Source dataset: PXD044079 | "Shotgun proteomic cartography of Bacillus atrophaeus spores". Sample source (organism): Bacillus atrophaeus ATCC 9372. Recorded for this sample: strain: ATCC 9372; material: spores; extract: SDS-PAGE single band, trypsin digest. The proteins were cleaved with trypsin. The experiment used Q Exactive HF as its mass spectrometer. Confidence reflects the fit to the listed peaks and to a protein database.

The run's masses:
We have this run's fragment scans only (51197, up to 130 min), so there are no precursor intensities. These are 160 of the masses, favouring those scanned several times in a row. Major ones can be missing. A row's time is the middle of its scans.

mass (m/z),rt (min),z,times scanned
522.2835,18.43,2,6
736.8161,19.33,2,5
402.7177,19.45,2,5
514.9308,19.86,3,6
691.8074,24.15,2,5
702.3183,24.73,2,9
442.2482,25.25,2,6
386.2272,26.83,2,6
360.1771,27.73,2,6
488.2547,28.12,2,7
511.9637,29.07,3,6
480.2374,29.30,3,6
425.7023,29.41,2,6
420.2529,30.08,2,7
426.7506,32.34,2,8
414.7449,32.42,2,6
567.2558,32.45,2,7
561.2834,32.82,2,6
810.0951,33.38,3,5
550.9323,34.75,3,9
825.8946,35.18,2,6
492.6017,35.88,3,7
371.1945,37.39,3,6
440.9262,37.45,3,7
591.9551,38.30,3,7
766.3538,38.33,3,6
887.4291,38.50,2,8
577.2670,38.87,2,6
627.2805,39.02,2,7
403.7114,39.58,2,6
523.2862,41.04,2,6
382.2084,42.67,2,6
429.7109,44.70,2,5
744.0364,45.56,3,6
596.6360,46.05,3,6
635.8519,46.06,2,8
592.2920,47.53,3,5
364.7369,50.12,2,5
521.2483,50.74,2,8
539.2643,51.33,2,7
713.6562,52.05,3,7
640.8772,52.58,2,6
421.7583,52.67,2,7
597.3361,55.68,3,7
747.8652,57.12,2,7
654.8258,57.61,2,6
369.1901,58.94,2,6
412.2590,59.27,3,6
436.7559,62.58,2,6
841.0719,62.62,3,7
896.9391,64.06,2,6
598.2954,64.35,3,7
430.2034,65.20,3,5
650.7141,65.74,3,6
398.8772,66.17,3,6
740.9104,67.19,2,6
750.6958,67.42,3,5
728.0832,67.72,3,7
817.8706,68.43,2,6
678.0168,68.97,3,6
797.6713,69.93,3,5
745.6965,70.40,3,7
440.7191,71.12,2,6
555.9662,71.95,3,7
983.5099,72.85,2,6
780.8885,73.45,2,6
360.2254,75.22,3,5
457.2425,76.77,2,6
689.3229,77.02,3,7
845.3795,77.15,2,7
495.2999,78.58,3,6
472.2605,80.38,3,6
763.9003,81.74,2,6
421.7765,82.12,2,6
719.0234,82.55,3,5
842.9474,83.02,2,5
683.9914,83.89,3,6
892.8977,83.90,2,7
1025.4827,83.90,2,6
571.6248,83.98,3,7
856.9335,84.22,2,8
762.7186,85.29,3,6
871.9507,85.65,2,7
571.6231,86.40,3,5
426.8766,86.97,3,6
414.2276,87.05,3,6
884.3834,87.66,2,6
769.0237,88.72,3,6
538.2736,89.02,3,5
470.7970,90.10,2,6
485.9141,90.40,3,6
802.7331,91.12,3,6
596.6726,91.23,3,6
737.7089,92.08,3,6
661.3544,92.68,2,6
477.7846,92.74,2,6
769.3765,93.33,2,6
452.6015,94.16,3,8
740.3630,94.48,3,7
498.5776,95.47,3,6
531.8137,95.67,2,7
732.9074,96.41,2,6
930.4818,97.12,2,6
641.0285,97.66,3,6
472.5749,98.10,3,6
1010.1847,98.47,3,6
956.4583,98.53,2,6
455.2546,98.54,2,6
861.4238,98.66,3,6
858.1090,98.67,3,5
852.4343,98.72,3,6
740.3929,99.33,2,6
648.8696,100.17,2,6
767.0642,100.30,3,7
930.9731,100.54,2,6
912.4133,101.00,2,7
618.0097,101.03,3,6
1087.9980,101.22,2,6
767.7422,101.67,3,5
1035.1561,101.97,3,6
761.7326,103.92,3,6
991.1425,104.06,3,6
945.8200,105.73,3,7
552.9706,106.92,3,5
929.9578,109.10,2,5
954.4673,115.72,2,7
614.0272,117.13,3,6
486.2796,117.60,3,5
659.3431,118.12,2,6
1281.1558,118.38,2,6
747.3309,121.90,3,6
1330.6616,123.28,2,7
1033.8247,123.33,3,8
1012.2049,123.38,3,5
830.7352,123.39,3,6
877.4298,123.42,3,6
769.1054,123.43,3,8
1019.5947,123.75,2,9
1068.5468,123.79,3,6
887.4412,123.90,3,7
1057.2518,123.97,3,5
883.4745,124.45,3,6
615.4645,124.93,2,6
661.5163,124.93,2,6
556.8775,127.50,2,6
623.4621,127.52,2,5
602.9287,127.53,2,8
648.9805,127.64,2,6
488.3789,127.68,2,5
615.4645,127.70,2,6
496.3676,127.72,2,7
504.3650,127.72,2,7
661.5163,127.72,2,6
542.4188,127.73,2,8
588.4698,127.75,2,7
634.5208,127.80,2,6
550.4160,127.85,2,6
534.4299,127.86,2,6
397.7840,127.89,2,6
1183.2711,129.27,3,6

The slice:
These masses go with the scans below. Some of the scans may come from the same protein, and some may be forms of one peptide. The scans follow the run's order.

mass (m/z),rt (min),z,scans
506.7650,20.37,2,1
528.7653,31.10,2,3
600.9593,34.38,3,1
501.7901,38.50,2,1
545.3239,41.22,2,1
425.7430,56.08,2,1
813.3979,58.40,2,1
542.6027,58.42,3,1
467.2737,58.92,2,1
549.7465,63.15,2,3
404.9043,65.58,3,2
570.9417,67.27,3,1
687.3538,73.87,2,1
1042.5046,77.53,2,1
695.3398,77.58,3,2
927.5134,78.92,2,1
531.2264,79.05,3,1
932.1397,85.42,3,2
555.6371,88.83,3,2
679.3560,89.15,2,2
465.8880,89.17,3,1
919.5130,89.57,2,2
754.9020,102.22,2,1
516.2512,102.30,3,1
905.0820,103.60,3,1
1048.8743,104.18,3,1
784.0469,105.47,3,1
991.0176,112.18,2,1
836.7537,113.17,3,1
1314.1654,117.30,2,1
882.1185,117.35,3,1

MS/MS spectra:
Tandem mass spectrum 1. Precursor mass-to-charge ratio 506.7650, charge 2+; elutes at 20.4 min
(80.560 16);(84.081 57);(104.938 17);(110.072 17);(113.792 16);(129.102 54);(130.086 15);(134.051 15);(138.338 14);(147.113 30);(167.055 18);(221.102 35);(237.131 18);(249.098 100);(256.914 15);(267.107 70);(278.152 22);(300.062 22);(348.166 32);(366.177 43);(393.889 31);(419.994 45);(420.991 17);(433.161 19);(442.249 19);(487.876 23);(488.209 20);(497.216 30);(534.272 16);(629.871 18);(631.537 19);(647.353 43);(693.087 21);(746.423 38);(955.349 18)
Possible sequences:
1. EHVIQQMK, probability 99%
Peak assignments: y1 = 147.113, y2 = 278.152, y4 = 534.272, y5 = 647.353, y6 = 746.423, y7++ = 442.249, b2 = 267.107, b3 = 366.177, y1-H2O = 129.102, y1-NH3 = 130.086, b2-H2O = 249.098, b3-H2O = 348.166, imm K-NH3 = 84.081, imm H = 110.072

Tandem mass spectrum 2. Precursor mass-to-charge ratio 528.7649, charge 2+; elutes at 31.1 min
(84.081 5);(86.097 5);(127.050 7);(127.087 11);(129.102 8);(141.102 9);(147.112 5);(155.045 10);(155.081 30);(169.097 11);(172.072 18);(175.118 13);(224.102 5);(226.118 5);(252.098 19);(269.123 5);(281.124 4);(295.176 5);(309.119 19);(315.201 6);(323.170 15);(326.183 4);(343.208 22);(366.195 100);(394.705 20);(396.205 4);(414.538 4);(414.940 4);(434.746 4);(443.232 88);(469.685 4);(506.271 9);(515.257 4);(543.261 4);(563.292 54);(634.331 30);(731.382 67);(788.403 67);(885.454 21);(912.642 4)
Possible sequences:
1. GNPGPAGYPAR, probability 99%
Peak assignments: y1 = 175.118, y3 = 343.208, y4 = 506.271, y5 = 563.292, y6 = 634.331, y7 = 731.382, y7++ = 366.195, y8 = 788.403, y8++ = 394.705, y9 = 885.454, y9++ = 443.232, b2 = 172.072, b3 = 269.123, y3-NH3 = 326.183, b2-NH3 = 155.045, b3-NH3 = 252.098, b4-NH3 = 309.119, PG-CO internal = 127.087, PA-CO internal = 141.102, PG internal = 155.081, PA internal = 169.097, GPA internal = 226.118, PGPA internal = 323.170

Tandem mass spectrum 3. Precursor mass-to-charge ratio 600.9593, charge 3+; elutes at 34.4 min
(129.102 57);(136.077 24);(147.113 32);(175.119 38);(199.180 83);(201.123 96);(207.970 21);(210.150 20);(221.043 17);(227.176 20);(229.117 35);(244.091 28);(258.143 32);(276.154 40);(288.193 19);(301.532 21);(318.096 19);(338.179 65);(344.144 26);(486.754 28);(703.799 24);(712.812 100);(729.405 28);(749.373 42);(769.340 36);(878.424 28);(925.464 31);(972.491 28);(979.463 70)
Possible sequences: unknown

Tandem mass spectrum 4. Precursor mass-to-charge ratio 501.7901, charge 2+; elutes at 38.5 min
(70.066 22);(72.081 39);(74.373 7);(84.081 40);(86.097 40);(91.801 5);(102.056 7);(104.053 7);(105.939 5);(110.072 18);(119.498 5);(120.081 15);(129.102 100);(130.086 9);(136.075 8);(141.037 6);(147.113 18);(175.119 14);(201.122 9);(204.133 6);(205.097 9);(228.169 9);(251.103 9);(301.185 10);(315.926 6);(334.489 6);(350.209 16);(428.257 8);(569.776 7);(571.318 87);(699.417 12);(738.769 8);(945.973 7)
Possible sequences:
1. FGVKPGIER, probability 85%
Peak assignments: y1 = 175.119, y5 = 571.318, y8++ = 428.257, b2 = 205.097, b7 = 699.417, b7++ = 350.209, VK internal = 228.169, imm P = 70.066, imm V = 72.081, imm K-NH3 = 84.081, imm L/I = 86.097, imm E = 102.056, imm F = 120.081

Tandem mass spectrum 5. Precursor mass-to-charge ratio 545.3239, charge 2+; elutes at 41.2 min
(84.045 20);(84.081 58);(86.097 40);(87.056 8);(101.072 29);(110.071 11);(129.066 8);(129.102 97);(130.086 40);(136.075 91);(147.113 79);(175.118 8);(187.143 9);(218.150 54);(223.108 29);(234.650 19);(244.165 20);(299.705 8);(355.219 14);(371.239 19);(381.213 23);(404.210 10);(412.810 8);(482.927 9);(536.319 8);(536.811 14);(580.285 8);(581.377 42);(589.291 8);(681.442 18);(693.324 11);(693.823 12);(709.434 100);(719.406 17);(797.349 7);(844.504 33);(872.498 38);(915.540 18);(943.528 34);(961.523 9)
Possible sequences:
1. RTLPLQYAK, probability 99%
Peak assignments: y1 = 147.113, y2 = 218.150, y3 = 381.213, y6 = 719.406, b3 = 371.239, b4++ = 234.650, b5 = 581.377, b6 = 709.434, b6++ = 355.219, b7 = 872.498, b8 = 943.528, y1-H2O = 129.102, y1-NH3 = 130.086, a6 = 681.442, a7 = 844.504, a8 = 915.540, parent-H2O++ = 536.319, parent-NH3++ = 536.811, imm Q-NH3 = 84.045, imm K-NH3 = 84.081, imm L/I = 86.097, imm Q = 101.072, imm Y = 136.075

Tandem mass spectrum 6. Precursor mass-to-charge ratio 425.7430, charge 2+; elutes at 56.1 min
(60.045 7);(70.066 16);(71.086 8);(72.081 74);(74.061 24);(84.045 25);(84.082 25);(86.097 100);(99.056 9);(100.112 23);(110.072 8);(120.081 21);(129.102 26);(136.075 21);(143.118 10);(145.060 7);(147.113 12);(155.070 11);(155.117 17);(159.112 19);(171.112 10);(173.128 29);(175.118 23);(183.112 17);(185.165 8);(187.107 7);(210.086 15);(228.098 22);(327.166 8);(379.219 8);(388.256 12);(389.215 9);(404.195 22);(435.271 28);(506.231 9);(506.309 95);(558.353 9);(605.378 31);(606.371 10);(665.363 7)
Possible sequences:
1. GSTVAFIR, probability 99%
Peak assignments: y1 = 175.118, y3 = 435.271, y4 = 506.309, y5 = 605.378, b2 = 145.060, b3-H2O = 228.098, b4-H2O = 327.166, VA-CO internal = 143.118, VA internal = 171.112, imm S = 60.045, imm V = 72.081, imm T = 74.061, imm L/I = 86.097, imm F = 120.081

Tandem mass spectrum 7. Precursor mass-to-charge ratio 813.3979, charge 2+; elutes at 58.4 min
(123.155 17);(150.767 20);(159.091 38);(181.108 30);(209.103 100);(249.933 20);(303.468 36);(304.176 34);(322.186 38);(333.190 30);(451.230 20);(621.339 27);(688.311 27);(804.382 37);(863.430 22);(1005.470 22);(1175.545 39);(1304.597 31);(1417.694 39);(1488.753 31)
Possible sequences:
1. HAIEGLSEEQAQWK, probability 90%
Peak assignments: y2 = 333.190, y8 = 1005.470, y11 = 1304.597, y12 = 1417.694, y13 = 1488.753, b2 = 209.103, b3 = 322.186, b4 = 451.230, b6 = 621.339, b3-H2O = 304.176, a2 = 181.108, parent-H2O++ = 804.382, imm W = 159.091

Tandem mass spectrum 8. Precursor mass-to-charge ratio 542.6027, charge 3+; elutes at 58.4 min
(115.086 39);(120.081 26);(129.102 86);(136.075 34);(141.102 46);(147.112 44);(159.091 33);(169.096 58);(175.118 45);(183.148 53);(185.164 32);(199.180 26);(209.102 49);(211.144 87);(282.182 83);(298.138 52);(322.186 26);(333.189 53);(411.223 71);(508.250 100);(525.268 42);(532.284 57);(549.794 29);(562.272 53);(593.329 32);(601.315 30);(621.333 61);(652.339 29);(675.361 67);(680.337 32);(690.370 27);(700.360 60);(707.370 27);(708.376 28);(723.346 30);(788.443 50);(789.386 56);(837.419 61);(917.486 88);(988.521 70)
Same neutral mass as scan 7, at another charge and at about the same time. Recurring here: scan 7's b2, b3, b6 and y2.
Possible sequences:
1. HAIEGLSEEQAQWK, probability 99%
Peak assignments: y1 = 147.112, y2 = 333.189, y4 = 532.284, y6 = 789.386, b2 = 209.102, b3 = 322.186, b5 = 508.250, b6 = 621.333, y1-H2O = 129.102, imm W = 159.091

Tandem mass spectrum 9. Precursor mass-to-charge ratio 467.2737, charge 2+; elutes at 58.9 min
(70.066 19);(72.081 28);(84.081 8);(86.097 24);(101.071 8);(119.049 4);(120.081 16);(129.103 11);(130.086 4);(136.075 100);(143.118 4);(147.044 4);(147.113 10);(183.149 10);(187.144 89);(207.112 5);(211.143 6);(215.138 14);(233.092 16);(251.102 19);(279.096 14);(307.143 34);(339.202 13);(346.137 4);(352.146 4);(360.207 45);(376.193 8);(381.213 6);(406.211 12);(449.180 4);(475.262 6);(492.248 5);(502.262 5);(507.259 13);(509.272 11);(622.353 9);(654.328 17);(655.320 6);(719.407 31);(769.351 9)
Against scan 5, the neutral mass is about 156.10 Da lighter. The peaks in common include that scan's y1, y3 and y6. Moved by the same mass: that scan's b3 to 215.138 (b2 here).
Possible sequences:
1. TLPLQYAK, probability 99%
Peak assignments: y1 = 147.113, y3 = 381.213, y4 = 509.272, y5 = 622.353, y6 = 719.407, y6++ = 360.207, b2 = 215.138, y1-H2O = 129.103, y1-NH3 = 130.086, y4-NH3 = 492.248, a2 = 187.144, LP-CO internal = 183.149, LP internal = 211.143, PLQ internal = 339.202, PLQY internal = 502.262, imm P = 70.066, imm K-NH3 = 84.081, imm L/I = 86.097, imm Q = 101.071, imm Y = 136.075
Probable second peptide in the scan: YDFTVC[Carbamidomethyl]K, charge 2, m/z 466.71; its peaks: b2 = 279.096, y2 = 307.143, y3 = 406.211, y4 = 507.259, y5 = 654.328, y6 = 769.351

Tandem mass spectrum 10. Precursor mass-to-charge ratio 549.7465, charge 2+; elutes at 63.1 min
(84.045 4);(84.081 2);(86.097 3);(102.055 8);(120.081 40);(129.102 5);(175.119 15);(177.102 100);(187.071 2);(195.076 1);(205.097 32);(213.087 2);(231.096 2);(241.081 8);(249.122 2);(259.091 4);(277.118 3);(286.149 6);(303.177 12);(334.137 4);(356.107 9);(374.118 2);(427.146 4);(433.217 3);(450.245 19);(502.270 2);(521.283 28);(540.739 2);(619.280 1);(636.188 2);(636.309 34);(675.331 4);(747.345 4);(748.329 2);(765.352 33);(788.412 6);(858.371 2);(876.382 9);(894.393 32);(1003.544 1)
Possible sequences:
1. GFEEDAFQR, probability 99%
Peak assignments: y1 = 175.119, y2 = 303.177, y3 = 450.245, y4 = 521.283, y5 = 636.309, y6 = 765.352, y7 = 894.393, b2 = 205.097, b3 = 334.137, y2-NH3 = 286.149, y3-NH3 = 433.217, y5-NH3 = 619.280, y6-H2O = 747.345, y6-NH3 = 748.329, y7-H2O = 876.382, a2 = 177.102, parent-H2O++ = 540.739, DA internal = 187.071, EE-CO internal = 231.096, EE-H2O internal = 241.081, FE-CO internal = 249.122, EE internal = 259.091, FE internal = 277.118, EED-H2O internal = 356.107, EED internal = 374.118, imm E-H2O = 84.045, imm E = 102.055, imm F = 120.081

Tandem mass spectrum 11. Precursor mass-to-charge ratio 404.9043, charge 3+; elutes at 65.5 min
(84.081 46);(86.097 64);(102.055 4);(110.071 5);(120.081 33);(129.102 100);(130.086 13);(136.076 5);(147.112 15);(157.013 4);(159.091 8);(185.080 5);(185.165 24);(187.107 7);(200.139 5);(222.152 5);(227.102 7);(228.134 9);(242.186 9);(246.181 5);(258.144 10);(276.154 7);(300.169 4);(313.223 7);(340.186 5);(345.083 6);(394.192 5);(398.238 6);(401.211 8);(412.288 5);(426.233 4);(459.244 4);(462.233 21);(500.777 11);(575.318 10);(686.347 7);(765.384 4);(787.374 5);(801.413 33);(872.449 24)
Possible sequences:
1. VIKAPELWEK, probability 99%
Peak assignments: y1 = 147.112, y2 = 276.154, y3 = 462.233, y4 = 575.318, y6 = 801.413, y6++ = 401.211, y7 = 872.449, y8++ = 500.777, b4 = 412.288, y1-H2O = 129.102, y1-NH3 = 130.086, y2-H2O = 258.144, y5-H2O = 686.347, a2 = 185.165, KA internal = 200.139, PE internal = 227.102, IK internal = 242.186, LW internal = 300.169, IKA internal = 313.223, PEL internal = 340.186, KAPE internal = 426.233, imm K-NH3 = 84.081, imm L/I = 86.097, imm E = 102.055, imm W = 159.091

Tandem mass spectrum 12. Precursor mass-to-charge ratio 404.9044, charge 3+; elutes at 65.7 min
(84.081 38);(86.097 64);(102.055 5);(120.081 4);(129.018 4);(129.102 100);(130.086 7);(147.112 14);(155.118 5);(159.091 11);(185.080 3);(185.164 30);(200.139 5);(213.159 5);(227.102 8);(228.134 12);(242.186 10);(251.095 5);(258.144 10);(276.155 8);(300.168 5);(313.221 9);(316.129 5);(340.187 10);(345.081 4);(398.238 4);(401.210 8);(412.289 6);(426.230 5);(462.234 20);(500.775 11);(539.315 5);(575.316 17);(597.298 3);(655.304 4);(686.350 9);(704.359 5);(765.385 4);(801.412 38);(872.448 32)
Same precursor as scan 11 and at about the same time. Recurring here: scan 11's y1, y2, y3, y4, y6, y6++, y7 and y8++.
Possible sequences:
1. VIKAPELWEK, probability 99%
Peak assignments: y1 = 147.112, y2 = 276.155, y3 = 462.234, y4 = 575.316, y5 = 704.359, y6 = 801.412, y6++ = 401.210, y7 = 872.448, y8++ = 500.775, b2 = 213.159, b4 = 412.289, y1-H2O = 129.102, y1-NH3 = 130.086, y2-H2O = 258.144, y5-H2O = 686.350, a2 = 185.164, KA internal = 200.139, PE internal = 227.102, IK internal = 242.186, LW internal = 300.168, IKA internal = 313.221, WE internal = 316.129, PEL internal = 340.187, KAPE internal = 426.230, PELWE internal = 655.304, imm K-NH3 = 84.081, imm L/I = 86.097, imm E = 102.055, imm W = 159.091

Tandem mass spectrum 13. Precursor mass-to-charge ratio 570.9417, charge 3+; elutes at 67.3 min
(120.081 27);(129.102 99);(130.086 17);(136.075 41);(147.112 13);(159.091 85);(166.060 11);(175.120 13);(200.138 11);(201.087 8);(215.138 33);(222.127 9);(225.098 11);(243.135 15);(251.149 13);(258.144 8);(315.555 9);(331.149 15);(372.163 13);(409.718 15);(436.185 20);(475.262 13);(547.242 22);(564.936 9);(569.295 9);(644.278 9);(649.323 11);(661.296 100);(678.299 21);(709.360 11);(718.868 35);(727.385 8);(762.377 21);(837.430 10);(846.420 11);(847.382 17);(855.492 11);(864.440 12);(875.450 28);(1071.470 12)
Possible sequences:
1. ELIHFSHWPQC[Carbamidomethyl]EK, probability 99%
Peak assignments: y1 = 147.112, y3 = 436.185, y5 = 661.296, y5++ = 331.149, y6 = 847.382, y8 = 1071.470, y10++ = 678.299, b2 = 243.135, b6 = 727.385, b7 = 864.440, y1-H2O = 129.102, y1-NH3 = 130.086, y2-H2O = 258.144, y5-NH3 = 644.278, b4-H2O = 475.262, b6-H2O = 709.360, b7-H2O = 846.420, a2 = 215.138, parent-H2O+++ = 564.936, SH internal = 225.098, IH internal = 251.149, imm F = 120.081, imm W = 159.091

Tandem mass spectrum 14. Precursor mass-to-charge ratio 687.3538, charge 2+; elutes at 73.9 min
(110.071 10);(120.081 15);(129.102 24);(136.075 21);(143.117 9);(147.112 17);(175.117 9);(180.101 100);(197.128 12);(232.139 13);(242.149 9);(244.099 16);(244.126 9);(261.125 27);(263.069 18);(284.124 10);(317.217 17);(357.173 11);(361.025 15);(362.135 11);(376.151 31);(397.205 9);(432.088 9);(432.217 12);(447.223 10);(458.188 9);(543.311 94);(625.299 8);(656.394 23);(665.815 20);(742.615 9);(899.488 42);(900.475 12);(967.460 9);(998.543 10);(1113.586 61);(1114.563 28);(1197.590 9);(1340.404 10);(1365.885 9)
Possible sequences:
1. IM[Oxidation]DVNELPEGIK, probability 99%
Peak assignments: y1 = 147.112, y3 = 317.217, y5 = 543.311, y6 = 656.394, y8 = 899.488, y9 = 998.543, y10 = 1113.586, b2 = 261.125, b3 = 376.151, y1-H2O = 129.102, b2-CH4SO = 197.128, M[Oxidation]D internal = 263.069, PEG internal = 284.124, NEL internal = 357.173, M[Oxidation]DV internal = 362.135, LPEG internal = 397.205, DVNE internal = 458.188

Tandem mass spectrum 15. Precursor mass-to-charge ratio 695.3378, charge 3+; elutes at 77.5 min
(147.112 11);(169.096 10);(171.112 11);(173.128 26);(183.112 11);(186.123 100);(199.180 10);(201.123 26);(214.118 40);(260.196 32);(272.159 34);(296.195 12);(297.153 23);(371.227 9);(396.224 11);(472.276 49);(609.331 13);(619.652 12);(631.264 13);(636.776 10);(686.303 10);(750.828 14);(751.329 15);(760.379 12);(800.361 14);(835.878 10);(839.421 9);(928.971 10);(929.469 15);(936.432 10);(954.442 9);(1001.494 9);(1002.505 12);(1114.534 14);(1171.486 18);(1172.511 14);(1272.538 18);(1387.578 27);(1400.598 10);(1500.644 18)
Possible sequences:
1. NVTVAVLDTGC[Carbamidomethyl]DTEHPDLK, probability 99%
Peak assignments: y1 = 147.112, y2 = 260.196, y4 = 472.276, y5 = 609.331, y7 = 839.421, y8 = 954.442, y10 = 1171.486, y11 = 1272.538, y11++ = 636.776, y12 = 1387.578, y13 = 1500.644, y13++ = 750.828, y14++ = 800.361, y15++ = 835.878, b2 = 214.118, y8-H2O = 936.432, b3-H2O = 297.153, b4-H2O = 396.224, a2 = 186.123, VA internal = 171.112, VT-CO internal = 173.128, VT-H2O internal = 183.112, VT internal = 201.123, TVA internal = 272.159, VTVA internal = 371.227, y13++ isotope = 751.329

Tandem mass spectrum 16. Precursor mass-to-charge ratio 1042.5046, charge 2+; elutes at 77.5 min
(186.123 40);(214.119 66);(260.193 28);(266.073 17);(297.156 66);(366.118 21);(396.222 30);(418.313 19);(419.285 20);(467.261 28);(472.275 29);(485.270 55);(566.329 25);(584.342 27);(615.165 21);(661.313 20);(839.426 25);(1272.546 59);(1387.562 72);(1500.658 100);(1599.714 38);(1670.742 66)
Same neutral mass as scan 15, at another charge and at about the same time. Shared peaks include scan 15's b2, y2, y4, y7, y11, y12 and y13.
Possible sequences:
1. NVTVAVLDTGC[Carbamidomethyl]DTEHPDLK, probability 99%
Peak assignments: y2 = 260.193, y4 = 472.275, y7 = 839.426, y11 = 1272.546, y12 = 1387.562, y13 = 1500.658, y14 = 1599.714, y15 = 1670.742, b2 = 214.119, b5 = 485.270, b6 = 584.342, b3-H2O = 297.156, b4-H2O = 396.222, b5-H2O = 467.261, b6-H2O = 566.329, a2 = 186.123

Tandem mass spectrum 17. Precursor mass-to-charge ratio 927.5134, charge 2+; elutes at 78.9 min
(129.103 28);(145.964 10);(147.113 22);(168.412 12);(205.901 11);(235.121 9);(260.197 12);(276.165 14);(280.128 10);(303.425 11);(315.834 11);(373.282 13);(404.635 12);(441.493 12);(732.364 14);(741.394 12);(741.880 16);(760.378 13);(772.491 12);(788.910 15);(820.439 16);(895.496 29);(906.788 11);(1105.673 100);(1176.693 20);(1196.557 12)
Possible sequences:
1. LTGTSM[Oxidation]AAPHVSGALALIK, probability 90%
Peak assignments: y1 = 147.113, y2 = 260.197, y3 = 373.282, y8 = 772.491, y11 = 1105.673, y17++ = 820.439, y1-H2O = 129.103, b16-H2O++ = 732.364, b17-H2O++ = 788.910, PH internal = 235.121

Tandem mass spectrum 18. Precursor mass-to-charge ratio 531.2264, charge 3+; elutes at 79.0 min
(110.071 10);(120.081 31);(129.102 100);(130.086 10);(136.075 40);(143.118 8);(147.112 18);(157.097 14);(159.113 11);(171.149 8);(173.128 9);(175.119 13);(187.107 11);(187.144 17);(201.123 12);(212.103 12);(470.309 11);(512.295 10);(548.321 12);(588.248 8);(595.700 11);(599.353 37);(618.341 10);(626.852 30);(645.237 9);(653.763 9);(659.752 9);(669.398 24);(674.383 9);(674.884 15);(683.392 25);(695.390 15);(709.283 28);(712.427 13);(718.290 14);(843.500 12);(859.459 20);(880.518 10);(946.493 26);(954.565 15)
Possible sequences: no peptide assigned

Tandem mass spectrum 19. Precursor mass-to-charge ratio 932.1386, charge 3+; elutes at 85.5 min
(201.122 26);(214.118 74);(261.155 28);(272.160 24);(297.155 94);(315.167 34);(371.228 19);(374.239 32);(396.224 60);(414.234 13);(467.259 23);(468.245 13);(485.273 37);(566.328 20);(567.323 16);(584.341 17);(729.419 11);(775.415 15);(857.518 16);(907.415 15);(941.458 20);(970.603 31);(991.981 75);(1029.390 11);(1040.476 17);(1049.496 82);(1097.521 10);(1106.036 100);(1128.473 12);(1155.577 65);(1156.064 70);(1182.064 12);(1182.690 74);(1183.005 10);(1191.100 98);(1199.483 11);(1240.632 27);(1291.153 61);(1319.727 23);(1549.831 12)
Relative to scan 16, this peptide measures about 710.40 Da heavier. Shared peaks include scan 16's b2, b5 and b6. Shifted by that mass: that scan's y2 to 970.603 (y9 here), y4 to 1182.690 (y11 here), y7 to 1549.831 (y14 here).
Possible sequences:
1. NVTVAVLDTGC[Carbamidomethyl]DTEHPDLKNQIIGGK, probability 99%
Peak assignments: y3 = 261.155, y4 = 374.239, y7 = 729.419, y8 = 857.518, y9 = 970.603, y11 = 1182.690, y12 = 1319.727, y14 = 1549.831, y14++ = 775.415, y17++ = 941.458, y18++ = 991.981, y19++ = 1049.496, y20++ = 1106.036, y21++ = 1155.577, y22++ = 1191.100, y23++ = 1240.632, y24++ = 1291.153, b2 = 214.118, b3 = 315.167, b4 = 414.234, b5 = 485.273, b6 = 584.341, y20-NH3++ = 1097.521, b3-H2O = 297.155, b4-H2O = 396.224, b5-H2O = 467.259, b5-NH3 = 468.245, b6-H2O = 566.328, VT internal = 201.122, TVA internal = 272.160, VTVA internal = 371.228

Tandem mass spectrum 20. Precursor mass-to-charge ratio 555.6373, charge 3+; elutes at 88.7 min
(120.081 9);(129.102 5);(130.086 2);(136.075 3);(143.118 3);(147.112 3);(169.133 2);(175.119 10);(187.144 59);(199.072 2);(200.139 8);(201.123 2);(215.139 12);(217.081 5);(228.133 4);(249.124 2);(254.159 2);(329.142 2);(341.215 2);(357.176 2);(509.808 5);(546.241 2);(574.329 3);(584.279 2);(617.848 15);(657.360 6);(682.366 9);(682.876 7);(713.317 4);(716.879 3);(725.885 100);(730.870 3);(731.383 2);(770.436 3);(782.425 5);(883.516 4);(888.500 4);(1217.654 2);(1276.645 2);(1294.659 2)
Possible sequences:
1. TLSESEIYAQLVRR, probability 99%
Peak assignments: y1 = 175.119, y8++ = 509.808, y9++ = 574.329, y10++ = 617.848, y11++ = 682.366, y12++ = 725.885, y13++ = 782.425, b2 = 215.139, y7-NH3 = 888.500, y10-NH3 = 1217.654, y12-H2O++ = 716.879, a2 = 187.144, SE-H2O internal = 199.072, LS internal = 201.123, SE internal = 217.081, QLV internal = 341.215, imm Y = 136.075

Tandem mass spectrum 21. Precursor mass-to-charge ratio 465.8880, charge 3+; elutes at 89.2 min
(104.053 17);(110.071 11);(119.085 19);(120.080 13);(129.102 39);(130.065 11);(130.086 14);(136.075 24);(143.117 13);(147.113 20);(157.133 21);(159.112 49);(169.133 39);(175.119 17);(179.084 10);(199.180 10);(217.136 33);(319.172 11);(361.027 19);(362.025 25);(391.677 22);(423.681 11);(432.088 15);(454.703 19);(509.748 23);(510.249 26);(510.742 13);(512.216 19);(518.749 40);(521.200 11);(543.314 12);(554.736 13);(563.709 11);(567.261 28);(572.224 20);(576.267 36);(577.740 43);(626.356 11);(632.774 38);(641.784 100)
Possible sequences:
1. IMDVNELPEGIK plus a calcium ion in place of two protons (+37.947 Da), site not determined, probability 90%
Peak assignments: y1 = 147.113, y3++ = 159.112, y5 = 543.314, y9++ = 518.749, y10++ = 576.267, y11++ = 641.784, y1-H2O = 129.102, y1-NH3 = 130.086, y9-H2O++ = 509.748, y10-H2O++ = 567.261, y11-H2O++ = 632.774, a2 = 217.136, imm M = 104.053, y9-H2O++ isotope = 510.249

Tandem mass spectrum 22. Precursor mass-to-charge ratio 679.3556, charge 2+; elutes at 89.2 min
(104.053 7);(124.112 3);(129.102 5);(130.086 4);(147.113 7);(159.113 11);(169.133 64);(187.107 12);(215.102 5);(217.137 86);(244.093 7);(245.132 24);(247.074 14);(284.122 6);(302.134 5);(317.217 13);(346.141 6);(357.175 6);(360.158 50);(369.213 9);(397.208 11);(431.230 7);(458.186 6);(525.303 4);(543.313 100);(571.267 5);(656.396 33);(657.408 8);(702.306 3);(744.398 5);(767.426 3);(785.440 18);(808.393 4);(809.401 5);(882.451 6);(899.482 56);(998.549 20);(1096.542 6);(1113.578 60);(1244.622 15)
Compared with scan 14, the neutral mass is about 16.00 Da lighter. The peaks in common include that scan's y1, y3, y5, y6, y8, y9 and y10. Shifted by that mass: that scan's b2 to 245.132, b3 to 360.158.
Possible sequences:
1. IMDVNELPEGIK, probability 99%
Peak assignments: y1 = 147.113, y3 = 317.217, y5 = 543.313, y6 = 656.396, y7 = 785.440, y8 = 899.482, y9 = 998.549, y10 = 1113.578, y11 = 1244.622, b2 = 245.132, b3 = 360.158, b6 = 702.306, y1-H2O = 129.102, y1-NH3 = 130.086, y5-H2O = 525.303, y7-H2O = 767.426, y8-NH3 = 882.451, y10-NH3 = 1096.542, a2 = 217.137, DV-CO internal = 187.107, DV internal = 215.102, NE internal = 244.093, MD internal = 247.074, PEG internal = 284.122, MDV internal = 346.141, NEL internal = 357.175, LPEG internal = 397.208, DVNE internal = 458.186, imm M = 104.053

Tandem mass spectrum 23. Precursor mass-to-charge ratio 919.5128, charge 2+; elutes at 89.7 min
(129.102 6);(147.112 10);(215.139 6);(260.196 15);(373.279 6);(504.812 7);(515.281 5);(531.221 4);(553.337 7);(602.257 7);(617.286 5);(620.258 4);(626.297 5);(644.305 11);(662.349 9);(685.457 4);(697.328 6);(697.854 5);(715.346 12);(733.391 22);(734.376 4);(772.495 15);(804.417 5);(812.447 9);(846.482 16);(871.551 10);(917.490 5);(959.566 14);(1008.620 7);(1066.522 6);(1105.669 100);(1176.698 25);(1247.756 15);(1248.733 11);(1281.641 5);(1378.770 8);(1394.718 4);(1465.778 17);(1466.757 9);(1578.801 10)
Against scan 17, the neutral mass is about 16.00 Da lighter. The peaks in common include scan 17's y1, y2, y3, y8 and y11. Shifted by that mass, divided by the ion's charge: that scan's y17++ to 812.447.
Possible sequences:
1. LTGTSMAAPHVSGALALIK, probability 99%
Peak assignments: y1 = 147.112, y2 = 260.196, y3 = 373.279, y7 = 685.457, y8 = 772.495, y9 = 871.551, y10 = 1008.620, y10++ = 504.812, y11 = 1105.669, y11++ = 553.337, y12 = 1176.698, y13 = 1247.756, y14 = 1378.770, y17++ = 812.447, b2 = 215.139, b11 = 1066.522, b14 = 1281.641, b15 = 1394.718, b15++ = 697.854, b16++ = 733.391, b17 = 1578.801, y1-H2O = 129.102, b7-H2O = 644.305, b8-H2O = 715.346

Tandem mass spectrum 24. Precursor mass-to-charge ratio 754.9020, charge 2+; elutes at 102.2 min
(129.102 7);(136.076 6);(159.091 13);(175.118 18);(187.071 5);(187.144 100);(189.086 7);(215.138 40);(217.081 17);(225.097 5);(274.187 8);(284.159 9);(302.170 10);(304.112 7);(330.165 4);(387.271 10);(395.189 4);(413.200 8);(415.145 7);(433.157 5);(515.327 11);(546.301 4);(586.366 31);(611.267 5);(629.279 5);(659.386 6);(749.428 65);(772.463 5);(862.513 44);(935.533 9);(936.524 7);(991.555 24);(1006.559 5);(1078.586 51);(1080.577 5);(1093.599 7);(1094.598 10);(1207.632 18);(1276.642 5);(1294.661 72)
Possible sequences:
1. TLSESEIYAQLVR, probability 99%
Peak assignments: y1 = 175.118, y2 = 274.187, y3 = 387.271, y4 = 515.327, y5 = 586.366, y6 = 749.428, y7 = 862.513, y8 = 991.555, y9 = 1078.586, y10 = 1207.632, y11 = 1294.661, b2 = 215.138, b3 = 302.170, y11-H2O = 1276.642, b3-H2O = 284.159, b4-H2O = 413.200, b6-H2O = 629.279, a2 = 187.144, SE-CO internal = 189.086, SE internal = 217.081, SES internal = 304.112, LSE internal = 330.165, SESE internal = 433.157, imm Y = 136.076
Probable second peptide in the scan: DAVQSAYLLAQATR, charge 2, m/z 753.90; its peaks: b2 = 187.071, y5 = 546.301, y6 = 659.386, y7 = 772.463, y8 = 935.533, y9 = 1006.559, y10 = 1093.599

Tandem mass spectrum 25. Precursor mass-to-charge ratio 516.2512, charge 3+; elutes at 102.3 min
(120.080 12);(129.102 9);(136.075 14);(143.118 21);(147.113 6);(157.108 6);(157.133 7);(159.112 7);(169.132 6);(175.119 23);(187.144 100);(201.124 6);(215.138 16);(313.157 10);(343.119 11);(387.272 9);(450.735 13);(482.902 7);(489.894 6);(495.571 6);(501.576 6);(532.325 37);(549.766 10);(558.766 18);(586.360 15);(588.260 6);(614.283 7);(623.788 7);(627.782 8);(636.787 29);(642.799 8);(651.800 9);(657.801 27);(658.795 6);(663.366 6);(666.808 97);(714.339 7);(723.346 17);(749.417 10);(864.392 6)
Against scan 24, the neutral mass is about 37.94 Da heavier. Shared peaks include scan 24's b2, y1, y3, y5 and y6.
Possible sequences:
1. TLSESEIYAQLVR with a calcium ion in place of two protons (+37.947 Da) (unlocalised), probability 90%
Peak assignments: y1 = 175.119, y3 = 387.272, y5 = 586.360, y6 = 749.417, y9++ = 558.766, y11++ = 666.808, y12++ = 723.346, b2 = 215.138, y1-H2O = 157.108, y9-H2O++ = 549.766, y10-H2O++ = 614.283, y11-H2O++ = 657.801, y12-H2O++ = 714.339, a2 = 187.144, LS internal = 201.124, imm Y = 136.075

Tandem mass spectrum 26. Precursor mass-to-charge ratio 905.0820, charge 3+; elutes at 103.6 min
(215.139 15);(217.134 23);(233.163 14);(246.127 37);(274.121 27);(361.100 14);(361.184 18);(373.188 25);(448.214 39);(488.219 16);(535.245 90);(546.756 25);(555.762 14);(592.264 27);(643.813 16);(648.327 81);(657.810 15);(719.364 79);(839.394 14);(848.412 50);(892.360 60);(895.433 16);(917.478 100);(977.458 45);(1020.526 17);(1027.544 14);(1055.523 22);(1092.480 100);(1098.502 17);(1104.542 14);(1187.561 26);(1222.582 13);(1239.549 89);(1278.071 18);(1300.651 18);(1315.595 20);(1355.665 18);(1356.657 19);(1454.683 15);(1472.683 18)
Possible sequences:
1. SAPFQSLHETC[Carbamidomethyl]TLFDEEALSSGER isolated at M+2, probability 90%
Peak assignments: y3 = 361.184, y4 = 448.214, y5 = 535.245, y6 = 648.327, y7 = 719.364, y8 = 848.412, y9 = 977.458, y10 = 1092.480, y11 = 1239.549, b13 = 1472.683, b13-H2O = 1454.683, TL internal = 215.139, PFQ internal = 373.188

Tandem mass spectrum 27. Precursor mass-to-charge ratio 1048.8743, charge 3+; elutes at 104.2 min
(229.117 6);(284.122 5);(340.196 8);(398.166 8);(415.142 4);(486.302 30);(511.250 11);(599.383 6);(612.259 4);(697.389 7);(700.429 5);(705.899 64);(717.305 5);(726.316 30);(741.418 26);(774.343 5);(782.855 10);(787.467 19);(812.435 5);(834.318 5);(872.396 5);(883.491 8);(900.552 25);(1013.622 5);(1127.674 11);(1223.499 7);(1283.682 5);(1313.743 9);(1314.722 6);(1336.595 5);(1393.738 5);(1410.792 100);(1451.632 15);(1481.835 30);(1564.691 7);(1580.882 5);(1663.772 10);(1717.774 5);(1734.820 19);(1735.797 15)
Possible sequences:
1. ESSEFSNANKEIDLVAPGENILSTLPNKK, probability 99%
Peak assignments: y4 = 486.302, y5 = 599.383, y6 = 700.429, y7 = 787.467, y8 = 900.552, y9 = 1013.622, y10 = 1127.674, y12 = 1313.743, y13 = 1410.792, y13++ = 705.899, y14 = 1481.835, y14++ = 741.418, y15 = 1580.882, b11 = 1223.499, b11++ = 612.259, b12 = 1336.595, b13 = 1451.632, b13++ = 726.316, b14 = 1564.691, b14++ = 782.855, b15 = 1663.772, b16 = 1734.820, y13-NH3++ = 697.389, b4-H2O = 415.142, b8-H2O = 834.318, b13-H2O++ = 717.305, b14-NH3++ = 774.343, b16-NH3 = 1717.774, ID internal = 229.117, PGE internal = 284.122, PNK internal = 340.196, PGEN internal = 398.166, PGENI internal = 511.250

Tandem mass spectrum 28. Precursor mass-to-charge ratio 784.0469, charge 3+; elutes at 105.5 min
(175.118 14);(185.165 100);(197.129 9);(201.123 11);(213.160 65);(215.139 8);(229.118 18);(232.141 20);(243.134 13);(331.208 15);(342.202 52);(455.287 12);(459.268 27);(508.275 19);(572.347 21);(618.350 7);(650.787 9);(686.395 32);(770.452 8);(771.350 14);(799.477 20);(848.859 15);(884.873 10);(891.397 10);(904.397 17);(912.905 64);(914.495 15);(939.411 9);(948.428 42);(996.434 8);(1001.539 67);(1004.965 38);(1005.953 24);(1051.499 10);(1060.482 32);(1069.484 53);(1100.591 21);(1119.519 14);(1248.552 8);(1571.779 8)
Possible sequences: unidentified
Part of the spectrum fits: LVEIYNSGDEQVSDLNIQVGR, charge 3, m/z 783.40; its peaks: y1 = 175.118, b2 = 213.160, y2 = 232.141, y3 = 331.208, b3 = 342.202, b4 = 455.287, y4 = 459.268, b5 = 618.350, y6 = 686.395, y7 = 799.477, y9 = 1001.539

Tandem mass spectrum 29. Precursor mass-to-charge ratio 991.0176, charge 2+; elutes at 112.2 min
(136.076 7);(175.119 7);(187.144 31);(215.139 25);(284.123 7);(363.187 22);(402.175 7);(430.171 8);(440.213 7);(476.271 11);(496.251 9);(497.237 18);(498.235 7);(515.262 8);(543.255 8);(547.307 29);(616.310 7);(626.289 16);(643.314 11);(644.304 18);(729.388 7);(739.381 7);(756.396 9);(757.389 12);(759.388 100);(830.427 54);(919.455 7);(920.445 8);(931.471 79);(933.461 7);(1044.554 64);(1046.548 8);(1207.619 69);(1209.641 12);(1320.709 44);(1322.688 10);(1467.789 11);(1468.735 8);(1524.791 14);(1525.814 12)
Possible sequences:
1. TLAGNGFLYLTAPDALSEK, probability 99%
Peak assignments: y3 = 363.187, y4 = 476.271, y5 = 547.307, y7 = 759.388, y8 = 830.427, y9 = 931.471, y10 = 1044.554, y11 = 1207.619, y12 = 1320.709, y14 = 1524.791, b2 = 215.139, b5-NH3 = 440.213, b6-H2O = 496.251, b6-NH3 = 497.237, b7-H2O = 643.314, b7-NH3 = 644.304, b8-H2O = 756.396, b8-NH3 = 757.389, b9-NH3 = 920.445, a2 = 187.144, APD internal = 284.123, imm Y = 136.076

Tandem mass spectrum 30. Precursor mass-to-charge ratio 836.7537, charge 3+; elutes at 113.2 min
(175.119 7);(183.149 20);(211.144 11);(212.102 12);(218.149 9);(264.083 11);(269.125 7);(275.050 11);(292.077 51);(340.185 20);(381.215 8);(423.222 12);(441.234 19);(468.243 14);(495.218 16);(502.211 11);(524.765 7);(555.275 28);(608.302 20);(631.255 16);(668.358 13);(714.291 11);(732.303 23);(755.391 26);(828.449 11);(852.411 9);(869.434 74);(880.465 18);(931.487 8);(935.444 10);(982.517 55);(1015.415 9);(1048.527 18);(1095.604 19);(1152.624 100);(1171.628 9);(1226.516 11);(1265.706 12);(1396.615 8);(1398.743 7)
Possible sequences: none found

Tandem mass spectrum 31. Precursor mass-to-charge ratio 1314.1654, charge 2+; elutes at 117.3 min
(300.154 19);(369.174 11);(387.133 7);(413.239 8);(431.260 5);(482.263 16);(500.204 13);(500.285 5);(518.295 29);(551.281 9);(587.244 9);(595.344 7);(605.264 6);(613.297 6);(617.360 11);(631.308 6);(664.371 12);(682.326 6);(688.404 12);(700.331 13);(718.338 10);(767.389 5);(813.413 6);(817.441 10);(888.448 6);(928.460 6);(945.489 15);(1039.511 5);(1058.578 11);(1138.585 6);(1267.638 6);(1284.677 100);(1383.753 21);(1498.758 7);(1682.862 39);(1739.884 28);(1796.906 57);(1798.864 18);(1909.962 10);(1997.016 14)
Possible sequences:
1. ADIISMSLGGPSDVPELQEAVSNAVK, probability 99%
Peak assignments: y4 = 431.260, y5 = 518.295, y6 = 617.360, y7 = 688.404, y8 = 817.441, y10 = 1058.578, y12 = 1284.677, y13 = 1383.753, y14 = 1498.758, y17 = 1739.884, y18 = 1796.906, y19 = 1909.962, y20 = 1997.016, b3 = 300.154, b4 = 413.239, b6 = 631.308, b7 = 718.338, b9 = 888.448, b10 = 945.489, b17 = 1682.862, y5-H2O = 500.285, y9-NH3 = 928.460, y12-NH3 = 1267.638, b5-H2O = 482.263, b6-H2O = 613.297, b7-H2O = 700.331, b8-H2O = 813.413

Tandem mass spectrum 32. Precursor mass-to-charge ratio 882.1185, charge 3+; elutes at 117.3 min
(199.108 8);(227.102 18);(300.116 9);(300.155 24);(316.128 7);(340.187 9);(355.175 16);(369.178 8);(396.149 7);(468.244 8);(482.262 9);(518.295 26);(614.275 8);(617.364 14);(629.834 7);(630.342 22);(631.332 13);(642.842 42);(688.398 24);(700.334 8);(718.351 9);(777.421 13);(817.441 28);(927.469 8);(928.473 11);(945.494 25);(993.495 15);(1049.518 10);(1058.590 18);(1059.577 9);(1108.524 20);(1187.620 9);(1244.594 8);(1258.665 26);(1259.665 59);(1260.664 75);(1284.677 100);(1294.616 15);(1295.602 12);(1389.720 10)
Possible sequences:
1. ADIISMSLGGP[Oxidation]SDVPELQEAVSNAVK isolated at M+1, probability 50%
2. ADIISM[Oxidation]SLGGPSDVPELQEAVSNAVK isolated at M+1, probability 40%
Too few site-determining ions to place the modification firmly.
Peak assignments (first sequence): y5 = 518.295, y6 = 617.364, y7 = 688.398, y8 = 817.441, y9 = 945.494, y10 = 1058.590, y11 = 1187.620, y12 = 1284.677, y12++ = 642.842, b3 = 300.155, b7 = 718.351, y9-NH3 = 928.473, b5-H2O = 482.262, b7-H2O = 700.334, b10-H2O = 927.469, PE-CO internal = 199.108, PE internal = 227.102, PEL internal = 340.187, PELQ internal = 468.244

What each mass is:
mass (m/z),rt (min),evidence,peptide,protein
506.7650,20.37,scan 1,EHVIQQMK,CorA-type Mg(2+) transporter (A0ABM5LZ87)
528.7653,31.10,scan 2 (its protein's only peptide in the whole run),GNPGPAGYPAR,Spore coat protein (A0ABM5LY15) (rests on one peptide)
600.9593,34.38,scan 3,unknown,-
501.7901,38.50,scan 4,FGVKPGIER,tetrahydrofolate synthase (A0ABM5LZM0)
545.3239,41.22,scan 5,RTLPLQYAK,Intracellular serine protease (A0ABM5LVQ0)
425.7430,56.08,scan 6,GSTVAFIR,tetrahydrofolate synthase (A0ABM5LZM0)
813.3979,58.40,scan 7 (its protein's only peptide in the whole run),HAIEGLSEEQAQWK,DinB-like domain-containing protein (A0ABN3ZDA4) (rests on one peptide)
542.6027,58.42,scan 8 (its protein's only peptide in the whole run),HAIEGLSEEQAQWK,DinB-like domain-containing protein (A0ABN3ZDA4) (rests on one peptide)
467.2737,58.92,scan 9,TLPLQYAK,Intracellular serine protease (A0ABM5LVQ0)
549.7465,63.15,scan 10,GFEEDAFQR,Intracellular serine protease (A0ABM5LVQ0)
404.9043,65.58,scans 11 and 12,VIKAPELWEK,Intracellular serine protease (A0ABM5LVQ0)
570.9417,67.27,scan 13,ELIHFSHWPQC[Carbamidomethyl]EK,CorA-type Mg(2+) transporter (A0ABM5LZ87)
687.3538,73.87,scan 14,IM[Oxidation]DVNELPEGIK,Intracellular serine protease (A0ABM5LVQ0)
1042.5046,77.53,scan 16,NVTVAVLDTGC[Carbamidomethyl]DTEHPDLK,Intracellular serine protease (A0ABM5LVQ0)
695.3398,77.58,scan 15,NVTVAVLDTGC[Carbamidomethyl]DTEHPDLK,Intracellular serine protease (A0ABM5LVQ0)
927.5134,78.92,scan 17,LTGTSM[Oxidation]AAPHVSGALALIK,Intracellular serine protease (A0ABM5LVQ0)
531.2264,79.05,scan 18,unknown,-
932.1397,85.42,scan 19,NVTVAVLDTGC[Carbamidomethyl]DTEHPDLKNQIIGGK,Intracellular serine protease (A0ABM5LVQ0)
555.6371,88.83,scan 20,TLSESEIYAQLVRR,Intracellular serine protease (A0ABM5LVQ0)
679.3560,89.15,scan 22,IMDVNELPEGIK,Intracellular serine protease (A0ABM5LVQ0)
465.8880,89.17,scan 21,"IMDVNELPEGIK plus a calcium ion in place of two protons (+37.947 Da), site not determined",Intracellular serine protease (A0ABM5LVQ0)
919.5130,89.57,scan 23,LTGTSMAAPHVSGALALIK,Intracellular serine protease (A0ABM5LVQ0)
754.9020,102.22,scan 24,TLSESEIYAQLVR,Intracellular serine protease (A0ABM5LVQ0)
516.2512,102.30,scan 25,"TLSESEIYAQLVR and a calcium ion in place of two protons (+37.947 Da), position not fixed by the fragments",Intracellular serine protease (A0ABM5LVQ0)
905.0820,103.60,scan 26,SAPFQSLHETC[Carbamidomethyl]TLFDEEALSSGER isolated at M+2,tetrahydrofolate synthase (A0ABM5LZM0)
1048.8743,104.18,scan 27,ESSEFSNANKEIDLVAPGENILSTLPNKK,Intracellular serine protease (A0ABM5LVQ0)
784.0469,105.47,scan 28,unknown,-
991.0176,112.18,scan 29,TLAGNGFLYLTAPDALSEK,Intracellular serine protease (A0ABM5LVQ0)
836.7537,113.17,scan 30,unknown,-
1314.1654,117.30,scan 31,ADIISMSLGGPSDVPELQEAVSNAVK,Intracellular serine protease (A0ABM5LVQ0)
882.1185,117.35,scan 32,ADIISMSLGGP[Oxidation]SDVPELQEAVSNAVK isolated at M+1 (site uncertain),Intracellular serine protease (A0ABM5LVQ0)

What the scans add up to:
- Scans 1 and 13: 2 peptides of CorA-type Mg(2+) transporter (BATR1942_10685, A0ABM5LZ87). These scans cover residues 24-36 and 103-110 of its 317 residues.
- Scans 4, 6 and 26: 3 peptides of tetrahydrofolate synthase (BATR1942_11805, A0ABM5LZM0). These scans cover residues 18-26, 53-60 and 218-241 of its 431 residues.
- Scans 5, 9, 10, 11, 12, 14, 15, 16, 17, 19, 20, 21, 22, 23, 24, 25, 27, 29, 31 and 32: 13 peptides of Intracellular serine protease (BATR1942_04315, A0ABM5LVQ0). These scans cover residues 16-37, 43-68, 143-168, 210-238 and 242-310 of its 319 residues.